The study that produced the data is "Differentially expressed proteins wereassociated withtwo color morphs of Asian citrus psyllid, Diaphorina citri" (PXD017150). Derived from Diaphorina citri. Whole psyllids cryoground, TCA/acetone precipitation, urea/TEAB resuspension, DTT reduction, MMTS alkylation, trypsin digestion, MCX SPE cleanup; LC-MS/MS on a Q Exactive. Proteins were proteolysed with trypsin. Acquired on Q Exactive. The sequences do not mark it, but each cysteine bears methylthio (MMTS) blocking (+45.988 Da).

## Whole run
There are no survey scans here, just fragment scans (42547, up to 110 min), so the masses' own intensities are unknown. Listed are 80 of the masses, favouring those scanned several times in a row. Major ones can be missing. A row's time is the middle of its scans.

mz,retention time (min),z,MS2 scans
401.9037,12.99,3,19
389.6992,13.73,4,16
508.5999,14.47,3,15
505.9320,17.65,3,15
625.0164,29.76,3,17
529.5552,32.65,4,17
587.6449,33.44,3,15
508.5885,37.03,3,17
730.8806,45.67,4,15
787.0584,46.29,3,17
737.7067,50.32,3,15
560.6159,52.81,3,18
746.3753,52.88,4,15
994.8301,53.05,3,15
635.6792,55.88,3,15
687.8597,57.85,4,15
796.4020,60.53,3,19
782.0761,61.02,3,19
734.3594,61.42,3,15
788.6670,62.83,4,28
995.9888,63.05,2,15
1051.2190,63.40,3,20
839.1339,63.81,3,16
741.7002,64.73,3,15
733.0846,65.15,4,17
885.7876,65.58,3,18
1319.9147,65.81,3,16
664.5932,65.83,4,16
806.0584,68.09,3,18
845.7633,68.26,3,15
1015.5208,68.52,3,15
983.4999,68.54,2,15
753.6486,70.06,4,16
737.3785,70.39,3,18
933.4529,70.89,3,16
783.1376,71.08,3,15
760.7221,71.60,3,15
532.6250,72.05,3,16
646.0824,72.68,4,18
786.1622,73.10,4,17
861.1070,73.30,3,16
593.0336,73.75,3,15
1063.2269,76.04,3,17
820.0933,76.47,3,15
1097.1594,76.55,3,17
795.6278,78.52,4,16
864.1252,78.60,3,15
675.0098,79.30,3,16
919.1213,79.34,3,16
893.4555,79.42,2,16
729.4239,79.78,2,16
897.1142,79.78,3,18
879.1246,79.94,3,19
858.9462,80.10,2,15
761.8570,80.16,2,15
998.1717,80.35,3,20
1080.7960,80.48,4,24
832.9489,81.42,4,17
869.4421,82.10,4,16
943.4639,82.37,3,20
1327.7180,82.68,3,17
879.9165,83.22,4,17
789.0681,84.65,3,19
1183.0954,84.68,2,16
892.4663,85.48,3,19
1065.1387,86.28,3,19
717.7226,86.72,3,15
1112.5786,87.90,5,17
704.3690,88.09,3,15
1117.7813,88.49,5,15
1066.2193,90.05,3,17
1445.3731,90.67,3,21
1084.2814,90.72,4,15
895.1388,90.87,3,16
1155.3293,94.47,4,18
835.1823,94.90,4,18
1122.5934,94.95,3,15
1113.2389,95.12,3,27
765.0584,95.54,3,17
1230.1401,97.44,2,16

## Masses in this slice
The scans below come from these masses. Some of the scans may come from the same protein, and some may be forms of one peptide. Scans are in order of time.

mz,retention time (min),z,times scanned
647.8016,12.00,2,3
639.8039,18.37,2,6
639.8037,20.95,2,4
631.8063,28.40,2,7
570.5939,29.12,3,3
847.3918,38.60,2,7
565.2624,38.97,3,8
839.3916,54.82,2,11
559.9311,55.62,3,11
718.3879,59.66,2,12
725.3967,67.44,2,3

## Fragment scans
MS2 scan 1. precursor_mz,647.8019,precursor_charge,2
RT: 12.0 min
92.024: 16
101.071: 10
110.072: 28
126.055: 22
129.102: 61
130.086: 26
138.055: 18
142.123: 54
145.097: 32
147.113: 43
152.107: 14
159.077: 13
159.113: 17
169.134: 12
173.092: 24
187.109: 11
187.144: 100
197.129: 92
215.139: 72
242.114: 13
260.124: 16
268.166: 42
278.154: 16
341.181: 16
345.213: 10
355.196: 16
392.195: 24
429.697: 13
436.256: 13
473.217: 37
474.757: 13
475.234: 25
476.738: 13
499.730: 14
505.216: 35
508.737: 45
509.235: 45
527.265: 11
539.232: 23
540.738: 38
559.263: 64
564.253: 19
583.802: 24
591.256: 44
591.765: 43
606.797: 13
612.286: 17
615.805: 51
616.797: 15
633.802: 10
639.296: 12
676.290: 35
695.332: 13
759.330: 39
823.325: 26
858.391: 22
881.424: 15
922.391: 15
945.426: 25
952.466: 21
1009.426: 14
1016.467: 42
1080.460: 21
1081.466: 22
Call: ITASVM(ox)HM(ox)GGMK, very high, 98%
Protein: Myosin heavy chain, muscle-like isoform X2 (LOC103524328, A0A3Q0JLG5)
Assignments: 110.072 is immonium H; 129.102 is y1-H2O; 130.086 is y1-NH3; 145.097 is int. TA-CO; 147.113 is y1; 159.077 is int. AS; 159.113 is int. SV-CO; 173.092 is int. TA; 187.109 is int. SV; 187.144 is a2; 197.129 is b2-H2O; 215.139 is b2; 242.114 is int. TAS-H2O; 260.124 is int. TAS; 268.166 is b3-H2O; 278.154 is y2; 355.196 is b4-H2O; 392.195 is y4; 473.217 is y9-CH4SO(2+); 475.234 is y5-CH4SO; 505.216 is y9(2+); 508.737 is y10-CH4SO(2+); 509.235 is b10(2+); 539.232 is y5; 540.738 is y10(2+); 559.263 is y11-CH4SO(2+); 591.256 is y11(2+); 615.805 is prec-CH4SO(2+); 639.296 is prec-NH3(2+); 676.290 is y6; 759.330 is y7-CH4SO; 823.325 is y7; 858.391 is y8-CH4SO; 922.391 is y8; 945.426 is y9-CH4SO; 1009.426 is y9; 1016.467 is y10-CH4SO; 1080.460 is y10; 1081.466 is y10 iso1

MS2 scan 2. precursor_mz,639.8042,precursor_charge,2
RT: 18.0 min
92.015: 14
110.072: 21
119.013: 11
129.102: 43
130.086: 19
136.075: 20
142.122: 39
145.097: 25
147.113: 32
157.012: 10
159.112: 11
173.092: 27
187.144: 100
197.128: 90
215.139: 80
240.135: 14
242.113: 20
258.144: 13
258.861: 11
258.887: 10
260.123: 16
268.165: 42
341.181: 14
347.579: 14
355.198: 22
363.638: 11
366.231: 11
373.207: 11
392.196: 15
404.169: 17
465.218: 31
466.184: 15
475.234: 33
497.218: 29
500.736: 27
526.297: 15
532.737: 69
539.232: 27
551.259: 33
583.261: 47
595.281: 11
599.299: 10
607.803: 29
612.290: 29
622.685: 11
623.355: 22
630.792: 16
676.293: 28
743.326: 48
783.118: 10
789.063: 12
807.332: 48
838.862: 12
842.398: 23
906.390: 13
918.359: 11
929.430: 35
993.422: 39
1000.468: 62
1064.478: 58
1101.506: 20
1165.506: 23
Relative to scan 1, this peptide measures about 16.00 Da lighter. The peaks in common include scan 1's b2, y1, y4, y5 and y6. Shifted by that mass, divided by the ion's charge: that scan's y7 to 807.332, y8 to 906.390, y9 to 993.422, y9(2+) to 497.218, y10 to 1064.478.
Call: ITASVMHM(ox)GGMK, very high, 98%
Protein: Myosin heavy chain, muscle-like isoform X2 (LOC103524328, A0A3Q0JLG5)
Assignments: 110.072 is immonium H; 129.102 is y1-H2O; 130.086 is y1-NH3; 145.097 is int. TA-CO; 147.113 is y1; 173.092 is int. TA; 187.144 is a2; 197.128 is b2-H2O; 215.139 is b2; 240.135 is int. ASV-H2O; 242.113 is int. TAS-H2O; 258.144 is int. ASV; 260.123 is int. TAS; 268.165 is b3-H2O; 355.198 is b4-H2O; 373.207 is b4; 392.196 is y4; 404.169 is y7(2+); 465.218 is y9-CH4SO(2+); 475.234 is y5-CH4SO; 497.218 is y9(2+); 500.736 is y10-CH4SO(2+); 532.737 is y10(2+); 539.232 is y5; 551.259 is y11-CH4SO(2+); 583.261 is y11(2+); 607.803 is prec-CH4SO(2+); 612.290 is y6-CH4SO; 630.792 is prec-H2O(2+); 676.293 is y6; 807.332 is y7; 842.398 is y8-CH4SO; 906.390 is y8; 929.430 is y9-CH4SO; 993.422 is y9; 1000.468 is y10-CH4SO; 1064.478 is y10; 1165.506 is y11

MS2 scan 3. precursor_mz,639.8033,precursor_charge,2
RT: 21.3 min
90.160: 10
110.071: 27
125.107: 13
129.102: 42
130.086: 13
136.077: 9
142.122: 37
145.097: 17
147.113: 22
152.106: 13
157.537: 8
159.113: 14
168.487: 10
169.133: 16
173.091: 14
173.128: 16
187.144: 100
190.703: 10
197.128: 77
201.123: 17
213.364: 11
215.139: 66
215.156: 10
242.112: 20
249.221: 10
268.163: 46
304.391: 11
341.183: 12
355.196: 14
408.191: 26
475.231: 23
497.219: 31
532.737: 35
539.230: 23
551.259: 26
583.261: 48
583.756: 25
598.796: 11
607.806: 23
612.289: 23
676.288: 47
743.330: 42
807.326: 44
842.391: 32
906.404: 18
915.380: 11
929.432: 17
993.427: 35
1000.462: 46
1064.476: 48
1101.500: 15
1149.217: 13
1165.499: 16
The same precursor as scan 2, but 3 min later. A modification may sit on another residue here, which would move the fragments between the two sites. The peaks in common include scan 2's y6, y7, y8, y9, y9(2+), y10, y10(2+) and y11(2+).
Call: ITASVMHMGGM(ox)K, high, 95%
Protein: Myosin heavy chain, muscle-like isoform X2 (LOC103524328, A0A3Q0JLG5)
Assignments: 110.071 is immonium H; 129.102 is y1-H2O; 130.086 is y1-NH3; 145.097 is int. TA-CO; 147.113 is y1; 173.091 is int. TA; 187.144 is a2; 197.128 is b2-H2O; 215.139 is b2; 268.163 is b3-H2O; 355.196 is b4-H2O; 408.191 is y4; 475.231 is y5-CH4SO; 497.219 is y9(2+); 532.737 is y10(2+); 539.230 is y5; 551.259 is y11-CH4SO(2+); 583.261 is y11(2+); 607.806 is prec-CH4SO(2+); 612.289 is y6-CH4SO; 676.288 is y6; 743.330 is y7-CH4SO; 807.326 is y7; 906.404 is y8; 929.432 is y9-CH4SO; 993.427 is y9; 1064.476 is y10

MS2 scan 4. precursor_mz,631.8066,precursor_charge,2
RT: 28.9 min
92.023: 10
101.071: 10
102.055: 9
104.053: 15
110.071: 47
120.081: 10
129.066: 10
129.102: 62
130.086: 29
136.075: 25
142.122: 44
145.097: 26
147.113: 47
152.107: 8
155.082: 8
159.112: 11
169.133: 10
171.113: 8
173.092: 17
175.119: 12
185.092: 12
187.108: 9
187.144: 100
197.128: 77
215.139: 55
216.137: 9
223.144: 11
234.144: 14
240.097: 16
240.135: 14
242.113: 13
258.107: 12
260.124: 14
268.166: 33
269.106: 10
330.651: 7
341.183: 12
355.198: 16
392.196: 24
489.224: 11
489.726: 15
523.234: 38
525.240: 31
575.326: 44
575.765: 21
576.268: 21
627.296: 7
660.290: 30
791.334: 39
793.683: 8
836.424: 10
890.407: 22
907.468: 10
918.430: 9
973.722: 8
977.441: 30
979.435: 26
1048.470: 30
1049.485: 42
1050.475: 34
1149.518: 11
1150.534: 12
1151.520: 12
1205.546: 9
Against scan 3, this peptide measures about 15.99 Da lighter. Shared peaks include that scan's b2 and y1. Shifted by that mass: scan 3's y4 to 392.196, y5 to 523.234, y6 to 660.290, y7 to 791.334, y8 to 890.407.
Call: ITASVMHMGGMK, very high, 99%
Protein: Myosin heavy chain, muscle-like isoform X2 (LOC103524328, A0A3Q0JLG5)
Assignments: 104.053 is immonium M; 110.071 is immonium H; 129.102 is y1-H2O; 130.086 is y1-NH3; 145.097 is int. TA-CO; 147.113 is y1; 155.082 is int. TA-H2O; 159.112 is int. SV-CO; 173.092 is int. TA; 187.108 is int. SV; 187.144 is a2; 197.128 is b2-H2O; 215.139 is b2; 242.113 is int. TAS-H2O; 260.124 is int. TAS; 268.166 is b3-H2O; 269.106 is int. MH; 330.651 is y6(2+); 355.198 is b4-H2O; 392.196 is y4; 489.224 is y9(2+); 523.234 is y5; 660.290 is y6; 791.334 is y7; 890.407 is y8; 977.441 is y9; 1048.470 is y10; 1149.518 is y11

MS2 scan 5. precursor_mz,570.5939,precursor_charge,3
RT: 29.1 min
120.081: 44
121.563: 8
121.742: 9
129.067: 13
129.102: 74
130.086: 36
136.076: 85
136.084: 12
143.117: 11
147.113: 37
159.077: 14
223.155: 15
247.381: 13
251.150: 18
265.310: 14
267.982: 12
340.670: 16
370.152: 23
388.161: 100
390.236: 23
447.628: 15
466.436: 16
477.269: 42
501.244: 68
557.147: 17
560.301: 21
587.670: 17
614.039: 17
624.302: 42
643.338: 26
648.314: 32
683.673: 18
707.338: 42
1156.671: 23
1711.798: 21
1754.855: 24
Call: SYHIFYQM(ox)M(ox)SGSVK, very high, 99%
Protein: Myosin heavy chain, muscle-like isoform X2 (LOC103524328, A0A3Q0JLG5)
Assignments: 120.081 is immonium F; 129.102 is y1-H2O; 130.086 is y1-NH3; 136.076 is immonium Y; 147.113 is y1; 223.155 is int. HI-CO; 251.150 is int. HI; 370.152 is b3-H2O; 388.161 is b3; 390.236 is y4; 477.269 is y5; 501.244 is b4; 560.301 is y6-CH4SO; 624.302 is y6; 648.314 is b5; 707.338 is y7-CH4SO

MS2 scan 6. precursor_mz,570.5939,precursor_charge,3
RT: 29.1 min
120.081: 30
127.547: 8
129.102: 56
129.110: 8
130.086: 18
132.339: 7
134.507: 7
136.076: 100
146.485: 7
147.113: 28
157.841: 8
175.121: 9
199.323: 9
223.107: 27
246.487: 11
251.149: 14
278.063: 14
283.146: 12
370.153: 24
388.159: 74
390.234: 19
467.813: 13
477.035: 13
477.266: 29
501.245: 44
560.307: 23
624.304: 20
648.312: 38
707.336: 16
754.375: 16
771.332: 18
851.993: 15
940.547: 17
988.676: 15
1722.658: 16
Same precursor as scan 5 and at about the same time. Shared peaks include that scan's b3, b4, b5, y1, y4, y5 and y6.
Call: SYHIFYQM(ox)M(ox)SGSVK, very high, 99%
Protein: Myosin heavy chain, muscle-like isoform X2 (LOC103524328, A0A3Q0JLG5)
Assignments: 120.081 is immonium F; 129.102 is y1-H2O; 130.086 is y1-NH3; 136.076 is immonium Y; 147.113 is y1; 223.107 is a2; 251.149 is int. HI; 370.153 is b3-H2O; 388.159 is b3; 390.234 is y4; 477.266 is y5; 501.245 is b4; 560.307 is y6-CH4SO; 624.304 is y6; 648.312 is b5; 707.336 is y7-CH4SO; 771.332 is y7

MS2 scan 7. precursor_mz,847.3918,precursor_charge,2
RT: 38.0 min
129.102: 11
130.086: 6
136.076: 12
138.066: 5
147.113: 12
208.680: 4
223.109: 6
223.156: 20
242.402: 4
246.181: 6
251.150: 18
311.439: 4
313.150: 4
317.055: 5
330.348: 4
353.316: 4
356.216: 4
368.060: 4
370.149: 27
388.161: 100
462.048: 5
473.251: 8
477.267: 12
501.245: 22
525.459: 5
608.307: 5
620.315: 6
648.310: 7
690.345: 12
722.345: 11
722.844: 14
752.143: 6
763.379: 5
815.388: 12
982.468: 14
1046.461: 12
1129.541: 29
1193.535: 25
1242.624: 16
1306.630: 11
Compared with scan 5, the neutral mass is about 15.99 Da lighter. Shared peaks include that scan's b3, b4, b5, y1 and y5. Moved by the same mass: scan 5's y6 to 608.307.
Call: SYHIFYQM(ox)MSGSVK, high, 95%
Protein: Myosin heavy chain, muscle-like isoform X2 (LOC103524328, A0A3Q0JLG5)
Assignments: 129.102 is y1-H2O; 130.086 is y1-NH3; 136.076 is immonium Y; 147.113 is y1; 223.109 is a2; 223.156 is int. HI-CO; 246.181 is y2; 251.150 is int. HI; 370.149 is b3-H2O; 388.161 is b3; 473.251 is a4; 477.267 is y5; 501.245 is b4; 608.307 is y6; 620.315 is a5; 648.310 is b5; 690.345 is y12-CH4SO(2+); 722.345 is y12(2+); 722.844 is y12(2+) iso1; 815.388 is prec-CH4SO(2+); 982.468 is y9-CH4SO; 1046.461 is y9; 1129.541 is y10-CH4SO; 1193.535 is y10; 1242.624 is y11-CH4SO; 1306.630 is y11

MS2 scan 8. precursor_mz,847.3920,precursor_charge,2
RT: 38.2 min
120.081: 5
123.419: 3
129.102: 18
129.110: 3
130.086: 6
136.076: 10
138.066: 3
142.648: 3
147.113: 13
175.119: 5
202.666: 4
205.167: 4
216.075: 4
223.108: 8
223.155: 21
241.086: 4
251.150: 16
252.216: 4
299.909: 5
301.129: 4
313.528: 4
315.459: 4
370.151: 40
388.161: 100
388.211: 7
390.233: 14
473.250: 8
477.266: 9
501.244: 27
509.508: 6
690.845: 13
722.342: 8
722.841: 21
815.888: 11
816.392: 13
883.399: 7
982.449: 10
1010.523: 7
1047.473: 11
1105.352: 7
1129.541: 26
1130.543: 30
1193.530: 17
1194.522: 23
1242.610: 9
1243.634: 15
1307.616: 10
The same precursor as scan 7 and at about the same time. Shared peaks include scan 7's b3, b4, y1, y5, y10 and y12(2+).
Call: SYHIFYQM(ox)MSGSVK, moderate, 70%; SYHIFYQMM(ox)SGSVK, very low, 30%
The peaks do not settle the modification site.
Protein: Myosin heavy chain, muscle-like isoform X2 (LOC103524328, A0A3Q0JLG5)
Assignments (first sequence): 120.081 is immonium F; 129.102 is y1-H2O; 130.086 is y1-NH3; 136.076 is immonium Y; 147.113 is y1; 223.108 is a2; 223.155 is int. HI-CO; 251.150 is int. HI; 301.129 is int. YH; 370.151 is b3-H2O; 388.161 is b3; 390.233 is y4; 473.250 is a4; 477.266 is y5; 501.244 is b4; 722.342 is y12(2+); 883.399 is y8; 1193.530 is y10; 1242.610 is y11-CH4SO

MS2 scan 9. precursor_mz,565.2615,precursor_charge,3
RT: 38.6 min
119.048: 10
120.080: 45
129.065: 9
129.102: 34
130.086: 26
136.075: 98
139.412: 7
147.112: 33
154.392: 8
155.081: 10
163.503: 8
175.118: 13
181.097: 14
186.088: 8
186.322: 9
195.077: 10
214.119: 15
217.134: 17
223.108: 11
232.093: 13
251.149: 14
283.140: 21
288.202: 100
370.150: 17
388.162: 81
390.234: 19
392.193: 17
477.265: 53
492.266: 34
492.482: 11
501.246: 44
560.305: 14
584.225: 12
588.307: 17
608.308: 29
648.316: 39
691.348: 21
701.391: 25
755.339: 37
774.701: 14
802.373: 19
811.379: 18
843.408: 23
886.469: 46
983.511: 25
The same neutral mass as scan 7, in a different charge state. Shared peaks include scan 7's b3, b4, b5, y1, y5 and y6.
Call: SYHIFYQM(ox)MSGSVK, very high, 98%
Protein: Myosin heavy chain, muscle-like isoform X2 (LOC103524328, A0A3Q0JLG5)
Assignments: 120.080 is immonium F; 129.102 is y1-H2O; 130.086 is y1-NH3; 136.075 is immonium Y; 147.112 is y1; 223.108 is a2; 232.093 is int. SGS; 251.149 is int. HI; 370.150 is b3-H2O; 388.162 is b3; 390.234 is y4; 477.265 is y5; 501.246 is b4; 608.308 is y6; 648.316 is b5; 691.348 is y7-CH4SO; 755.339 is y7; 811.379 is b6

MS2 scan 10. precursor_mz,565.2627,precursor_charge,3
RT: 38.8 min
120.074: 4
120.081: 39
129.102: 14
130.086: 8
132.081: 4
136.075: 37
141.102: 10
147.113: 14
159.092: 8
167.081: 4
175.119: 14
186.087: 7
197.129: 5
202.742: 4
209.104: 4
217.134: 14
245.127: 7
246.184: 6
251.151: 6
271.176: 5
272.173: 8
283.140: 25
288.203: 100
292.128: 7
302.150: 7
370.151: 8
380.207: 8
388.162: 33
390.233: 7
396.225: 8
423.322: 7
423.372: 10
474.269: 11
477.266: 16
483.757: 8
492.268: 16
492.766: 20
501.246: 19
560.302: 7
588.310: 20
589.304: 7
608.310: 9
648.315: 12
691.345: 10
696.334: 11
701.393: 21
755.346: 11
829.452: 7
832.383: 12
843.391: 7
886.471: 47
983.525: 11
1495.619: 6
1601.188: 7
Same neutral mass as scan 7, in a different charge state. Recurring here: scan 7's b3, b4, b5, y1, y2, y5 and y6.
Call: SYHIFYQM(ox)MSGSVK, high, 95%
Protein: Myosin heavy chain, muscle-like isoform X2 (LOC103524328, A0A3Q0JLG5)
Assignments: 120.081 is immonium F; 129.102 is y1-H2O; 130.086 is y1-NH3; 136.075 is immonium Y; 147.113 is y1; 246.184 is y2; 370.151 is b3-H2O; 388.162 is b3; 390.233 is y4; 477.266 is y5; 501.246 is b4; 608.310 is y6; 648.315 is b5; 691.345 is y7-CH4SO; 755.346 is y7

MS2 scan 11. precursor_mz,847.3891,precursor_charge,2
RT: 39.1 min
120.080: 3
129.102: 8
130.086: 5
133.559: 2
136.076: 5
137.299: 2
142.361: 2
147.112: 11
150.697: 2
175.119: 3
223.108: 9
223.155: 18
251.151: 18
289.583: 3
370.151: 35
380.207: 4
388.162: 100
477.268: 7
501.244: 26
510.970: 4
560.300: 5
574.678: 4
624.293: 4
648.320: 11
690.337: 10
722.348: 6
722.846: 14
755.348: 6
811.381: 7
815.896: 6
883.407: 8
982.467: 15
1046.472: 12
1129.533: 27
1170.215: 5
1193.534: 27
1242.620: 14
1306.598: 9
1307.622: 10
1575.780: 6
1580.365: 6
Same neutral mass as scan 9, in a different charge state. A modification may sit on another residue here, which would move the fragments between the two sites. Recurring here: scan 9's b3, b4, b5, b6, y1, y5 and y7.
Call: SYHIFYQMM(ox)SGSVK, high, 85%; SYHIFYQM(ox)MSGSVK, very low, 15%
The peaks do not settle the modification site.
Protein: Myosin heavy chain, muscle-like isoform X2 (LOC103524328, A0A3Q0JLG5)
Assignments (first sequence): 120.080 is immonium F; 129.102 is y1-H2O; 130.086 is y1-NH3; 136.076 is immonium Y; 147.112 is y1; 223.108 is a2; 223.155 is int. HI-CO; 251.151 is int. HI; 370.151 is b3-H2O; 388.162 is b3; 477.268 is y5; 501.244 is b4; 624.293 is y6; 648.320 is b5; 722.348 is y12(2+); 755.348 is y7; 811.381 is b6; 883.407 is y8; 982.467 is y9-CH4SO; 1046.472 is y9; 1129.533 is y10-CH4SO; 1193.534 is y10; 1242.620 is y11-CH4SO; 1306.598 is y11

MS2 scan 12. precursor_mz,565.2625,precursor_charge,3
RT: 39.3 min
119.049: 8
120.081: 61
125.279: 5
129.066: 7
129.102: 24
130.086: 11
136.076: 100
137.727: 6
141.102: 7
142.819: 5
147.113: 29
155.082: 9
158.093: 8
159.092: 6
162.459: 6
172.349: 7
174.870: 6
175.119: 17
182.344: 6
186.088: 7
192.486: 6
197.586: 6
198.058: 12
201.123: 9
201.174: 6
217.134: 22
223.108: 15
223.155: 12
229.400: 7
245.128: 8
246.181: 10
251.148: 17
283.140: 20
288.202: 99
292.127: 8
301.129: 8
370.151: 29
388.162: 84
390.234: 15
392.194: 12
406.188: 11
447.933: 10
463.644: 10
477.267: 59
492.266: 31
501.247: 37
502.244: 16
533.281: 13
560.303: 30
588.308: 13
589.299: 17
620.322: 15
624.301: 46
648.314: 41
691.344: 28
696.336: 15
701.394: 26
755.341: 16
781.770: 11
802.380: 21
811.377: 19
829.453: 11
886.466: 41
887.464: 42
Same precursor as scan 10. A modification may sit on another residue here, which would move the fragments between the two sites. The peaks in common include that scan's b3, b4, b5, y1, y2, y4, y5 and y7.
Call: SYHIFYQMM(ox)SGSVK, high, 95%
Protein: Myosin heavy chain, muscle-like isoform X2 (LOC103524328, A0A3Q0JLG5)
Assignments: 120.081 is immonium F; 129.102 is y1-H2O; 130.086 is y1-NH3; 136.076 is immonium Y; 147.113 is y1; 223.108 is a2; 223.155 is int. HI-CO; 246.181 is y2; 251.148 is int. HI; 292.127 is int. YQ; 301.129 is int. YH; 370.151 is b3-H2O; 388.162 is b3; 390.234 is y4; 406.188 is b6(2+); 477.267 is y5; 501.247 is b4; 560.303 is y6-CH4SO; 620.322 is a5; 624.301 is y6; 648.314 is b5; 691.344 is y7-CH4SO; 755.341 is y7; 811.377 is b6

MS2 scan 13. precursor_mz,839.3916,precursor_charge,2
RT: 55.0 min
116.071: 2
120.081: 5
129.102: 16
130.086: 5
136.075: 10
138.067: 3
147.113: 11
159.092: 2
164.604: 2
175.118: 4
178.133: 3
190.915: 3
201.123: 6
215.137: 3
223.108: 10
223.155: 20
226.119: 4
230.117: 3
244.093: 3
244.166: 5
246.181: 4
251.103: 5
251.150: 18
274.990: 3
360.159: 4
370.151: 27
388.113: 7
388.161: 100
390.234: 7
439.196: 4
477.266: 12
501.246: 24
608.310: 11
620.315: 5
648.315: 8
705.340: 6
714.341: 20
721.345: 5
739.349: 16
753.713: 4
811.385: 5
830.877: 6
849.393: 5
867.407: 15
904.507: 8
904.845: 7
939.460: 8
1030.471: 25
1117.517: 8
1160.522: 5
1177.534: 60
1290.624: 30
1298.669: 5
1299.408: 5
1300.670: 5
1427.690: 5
Compared with scan 9, this peptide measures about 15.99 Da lighter. Shared peaks include scan 9's b3, b4, b5, b6, y1, y4, y5 and y6. Shifted by that mass: that scan's y7 to 739.349.
Call: SYHIFYQMMSGSVK, very high, 99%
Protein: Myosin heavy chain, muscle-like isoform X2 (LOC103524328, A0A3Q0JLG5)
Assignments: 120.081 is immonium F; 129.102 is y1-H2O; 130.086 is y1-NH3; 136.075 is immonium Y; 147.113 is y1; 223.108 is a2; 223.155 is int. HI-CO; 246.181 is y2; 251.103 is b2; 251.150 is int. HI; 370.151 is b3-H2O; 388.161 is b3; 390.234 is y4; 439.196 is int. FYQ; 477.266 is y5; 501.246 is b4; 608.310 is y6; 620.315 is a5; 648.315 is b5; 705.340 is y12-H2O(2+); 714.341 is y12(2+); 721.345 is y7-H2O; 739.349 is y7; 811.385 is b6; 830.877 is prec-NH3(2+); 849.393 is y8-H2O; 867.407 is y8; 1030.471 is y9; 1160.522 is y10-NH3; 1177.534 is y10; 1290.624 is y11; 1427.690 is y12

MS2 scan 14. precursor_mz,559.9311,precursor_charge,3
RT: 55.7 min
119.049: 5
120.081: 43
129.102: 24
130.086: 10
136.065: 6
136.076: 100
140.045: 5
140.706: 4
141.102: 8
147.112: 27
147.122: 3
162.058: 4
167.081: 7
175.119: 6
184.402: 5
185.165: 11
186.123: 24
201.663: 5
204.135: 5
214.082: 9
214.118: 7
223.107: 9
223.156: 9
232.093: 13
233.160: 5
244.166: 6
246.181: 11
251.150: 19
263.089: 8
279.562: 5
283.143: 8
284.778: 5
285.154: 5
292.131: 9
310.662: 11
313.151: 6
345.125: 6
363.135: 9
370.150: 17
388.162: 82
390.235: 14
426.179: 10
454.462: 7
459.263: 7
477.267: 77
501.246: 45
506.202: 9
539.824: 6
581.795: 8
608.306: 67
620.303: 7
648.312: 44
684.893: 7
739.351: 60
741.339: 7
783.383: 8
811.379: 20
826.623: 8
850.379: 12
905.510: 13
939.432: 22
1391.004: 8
Same neutral mass as scan 13, in a different charge state. Recurring here: that scan's b5, b6, y1, y2, y4, y5, y6 and y7.
Call: SYHIFYQMMSGSVK, very high, 99%
Protein: Myosin heavy chain, muscle-like isoform X2 (LOC103524328, A0A3Q0JLG5)
Assignments: 120.081 is immonium F; 129.102 is y1-H2O; 130.086 is y1-NH3; 136.076 is immonium Y; 147.112 is y1; 214.082 is int. SGS-H2O; 223.107 is a2; 223.156 is int. HI-CO; 232.093 is int. SGS; 246.181 is y2; 251.150 is int. HI; 263.089 is int. MM; 292.131 is int. YQ; 363.135 is int. MSGS; 370.150 is b3-H2O; 388.162 is b3; 390.235 is y4; 477.267 is y5; 501.246 is b4; 608.306 is y6; 648.312 is b5; 739.351 is y7; 783.383 is a6; 811.379 is b6; 850.379 is y8-NH3; 939.432 is b7

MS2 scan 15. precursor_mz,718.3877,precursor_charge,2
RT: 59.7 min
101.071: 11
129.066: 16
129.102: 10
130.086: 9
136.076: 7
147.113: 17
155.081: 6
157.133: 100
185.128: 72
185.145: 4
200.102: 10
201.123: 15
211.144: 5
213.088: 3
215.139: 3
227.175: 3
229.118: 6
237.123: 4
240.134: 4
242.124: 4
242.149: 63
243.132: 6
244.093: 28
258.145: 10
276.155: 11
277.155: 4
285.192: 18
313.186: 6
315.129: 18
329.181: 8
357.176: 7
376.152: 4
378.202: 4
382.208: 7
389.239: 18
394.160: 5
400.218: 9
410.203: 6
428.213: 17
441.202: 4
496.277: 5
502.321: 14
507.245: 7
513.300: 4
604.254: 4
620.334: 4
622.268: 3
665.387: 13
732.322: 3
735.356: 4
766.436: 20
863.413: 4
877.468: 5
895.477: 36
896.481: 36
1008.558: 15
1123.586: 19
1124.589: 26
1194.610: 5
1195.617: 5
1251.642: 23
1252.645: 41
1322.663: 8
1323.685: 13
Call: LAGADIETYLLEK, very high, 99%
Protein: Myosin heavy chain, muscle-like isoform X2 (LOC103524328, A0A3Q0JLG5)
Assignments: 101.071 is int. AG-CO; 129.066 is int. AG; 129.102 is y1-H2O; 130.086 is y1-NH3; 136.076 is immonium Y; 147.113 is y1; 157.133 is a2; 185.128 is b2; 200.102 is int. AGA; 201.123 is int. DI-CO; 215.139 is int. IE-CO; 227.175 is int. LL; 229.118 is int. DI; 242.149 is b3; 243.132 is int. IE; 244.093 is int. GAD; 258.145 is y2-H2O; 276.155 is y2; 277.155 is int. YL; 285.192 is a4; 313.186 is b4; 315.129 is int. AGAD; 357.176 is int. GADI; 376.152 is int. ETY-H2O; 378.202 is int. TYL; 389.239 is y3; 394.160 is int. ETY; 400.218 is a5; 410.203 is b5-H2O; 428.213 is b5; 502.321 is y4; 507.245 is int. IETY; 665.387 is y5; 766.436 is y6; 877.468 is y7-H2O; 895.477 is y7; 896.481 is y7 iso1; 1008.558 is y8; 1123.586 is y9; 1124.589 is y9 iso1; 1251.642 is y11

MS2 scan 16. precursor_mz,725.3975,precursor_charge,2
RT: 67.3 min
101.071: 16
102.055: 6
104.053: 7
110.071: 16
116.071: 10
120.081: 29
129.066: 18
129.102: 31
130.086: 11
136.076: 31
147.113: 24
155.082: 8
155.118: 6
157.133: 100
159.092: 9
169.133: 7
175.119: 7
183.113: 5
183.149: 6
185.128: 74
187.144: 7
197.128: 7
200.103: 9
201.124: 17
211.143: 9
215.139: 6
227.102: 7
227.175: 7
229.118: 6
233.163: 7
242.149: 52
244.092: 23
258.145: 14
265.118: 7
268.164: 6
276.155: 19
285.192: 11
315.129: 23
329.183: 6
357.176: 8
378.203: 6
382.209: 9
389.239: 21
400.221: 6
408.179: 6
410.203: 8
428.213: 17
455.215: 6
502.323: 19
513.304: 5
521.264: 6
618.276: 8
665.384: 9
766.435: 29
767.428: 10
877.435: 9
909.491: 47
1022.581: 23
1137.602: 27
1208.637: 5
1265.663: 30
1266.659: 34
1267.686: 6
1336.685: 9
Relative to scan 15, the neutral mass is about 14.02 Da heavier. The peaks in common include that scan's b3, b5, y1, y2, y3, y4, y5 and y6. Shifted by that mass: scan 15's y7 to 909.491, y8 to 1022.581, y9 to 1137.602, y11 to 1265.663.
Call: LAGADIE(me)TYLLEK, high, 90%
Protein: Myosin heavy chain, muscle-like isoform X2 (LOC103524328, A0A3Q0JLG5)
Assignments: 101.071 is int. AG-CO; 102.055 is immonium E; 129.066 is int. AG; 129.102 is y1-H2O; 130.086 is y1-NH3; 136.076 is immonium Y; 147.113 is y1; 157.133 is a2; 185.128 is b2; 200.103 is int. AGA; 201.124 is int. DI-CO; 227.175 is int. LL; 229.118 is int. DI; 242.149 is b3; 244.092 is int. GAD; 258.145 is y2-H2O; 265.118 is int. TY; 276.155 is y2; 315.129 is int. AGAD; 357.176 is int. GADI; 378.203 is int. TYL; 389.239 is y3; 400.221 is a5; 408.179 is int. E(me)TY; 410.203 is b5-H2O; 428.213 is b5; 502.323 is y4; 521.264 is int. IE(me)TY; 665.384 is y5; 766.435 is y6; 909.491 is y7; 1022.581 is y8; 1137.602 is y9; 1208.637 is y10; 1265.663 is y11; 1266.659 is y11 iso1

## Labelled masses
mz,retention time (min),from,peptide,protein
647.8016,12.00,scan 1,ITASVM(ox)HM(ox)GGMK,"Myosin heavy chain, muscle-like isoform X2 (A0A3Q0JLG5)"
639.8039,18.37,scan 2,ITASVMHM(ox)GGMK,"Myosin heavy chain, muscle-like isoform X2 (A0A3Q0JLG5)"
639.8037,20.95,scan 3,ITASVMHMGGM(ox)K,"Myosin heavy chain, muscle-like isoform X2 (A0A3Q0JLG5)"
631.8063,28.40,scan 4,ITASVMHMGGMK,"Myosin heavy chain, muscle-like isoform X2 (A0A3Q0JLG5)"
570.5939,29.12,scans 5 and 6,SYHIFYQM(ox)M(ox)SGSVK,"Myosin heavy chain, muscle-like isoform X2 (A0A3Q0JLG5)"
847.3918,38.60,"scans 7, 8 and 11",SYHIFYQM(ox)MSGSVK,"Myosin heavy chain, muscle-like isoform X2 (A0A3Q0JLG5)"
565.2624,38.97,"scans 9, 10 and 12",SYHIFYQM(ox)MSGSVK,"Myosin heavy chain, muscle-like isoform X2 (A0A3Q0JLG5)"
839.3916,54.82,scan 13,SYHIFYQMMSGSVK,"Myosin heavy chain, muscle-like isoform X2 (A0A3Q0JLG5)"
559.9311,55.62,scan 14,SYHIFYQMMSGSVK,"Myosin heavy chain, muscle-like isoform X2 (A0A3Q0JLG5)"
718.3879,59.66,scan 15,LAGADIETYLLEK,"Myosin heavy chain, muscle-like isoform X2 (A0A3Q0JLG5)"
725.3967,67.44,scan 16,LAGADIE(me)TYLLEK,"Myosin heavy chain, muscle-like isoform X2 (A0A3Q0JLG5)"

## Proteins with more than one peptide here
- Scans 1, 2, 3, 4, 5, 6, 7, 8, 9, 10, 11, 12, 13, 14, 15 and 16: 3 peptides of Myosin heavy chain, muscle-like isoform X2 (LOC103524328, A0A3Q0JLG5). These scans cover residues 258-270, 282-295 and 352-363 of its 642 residues.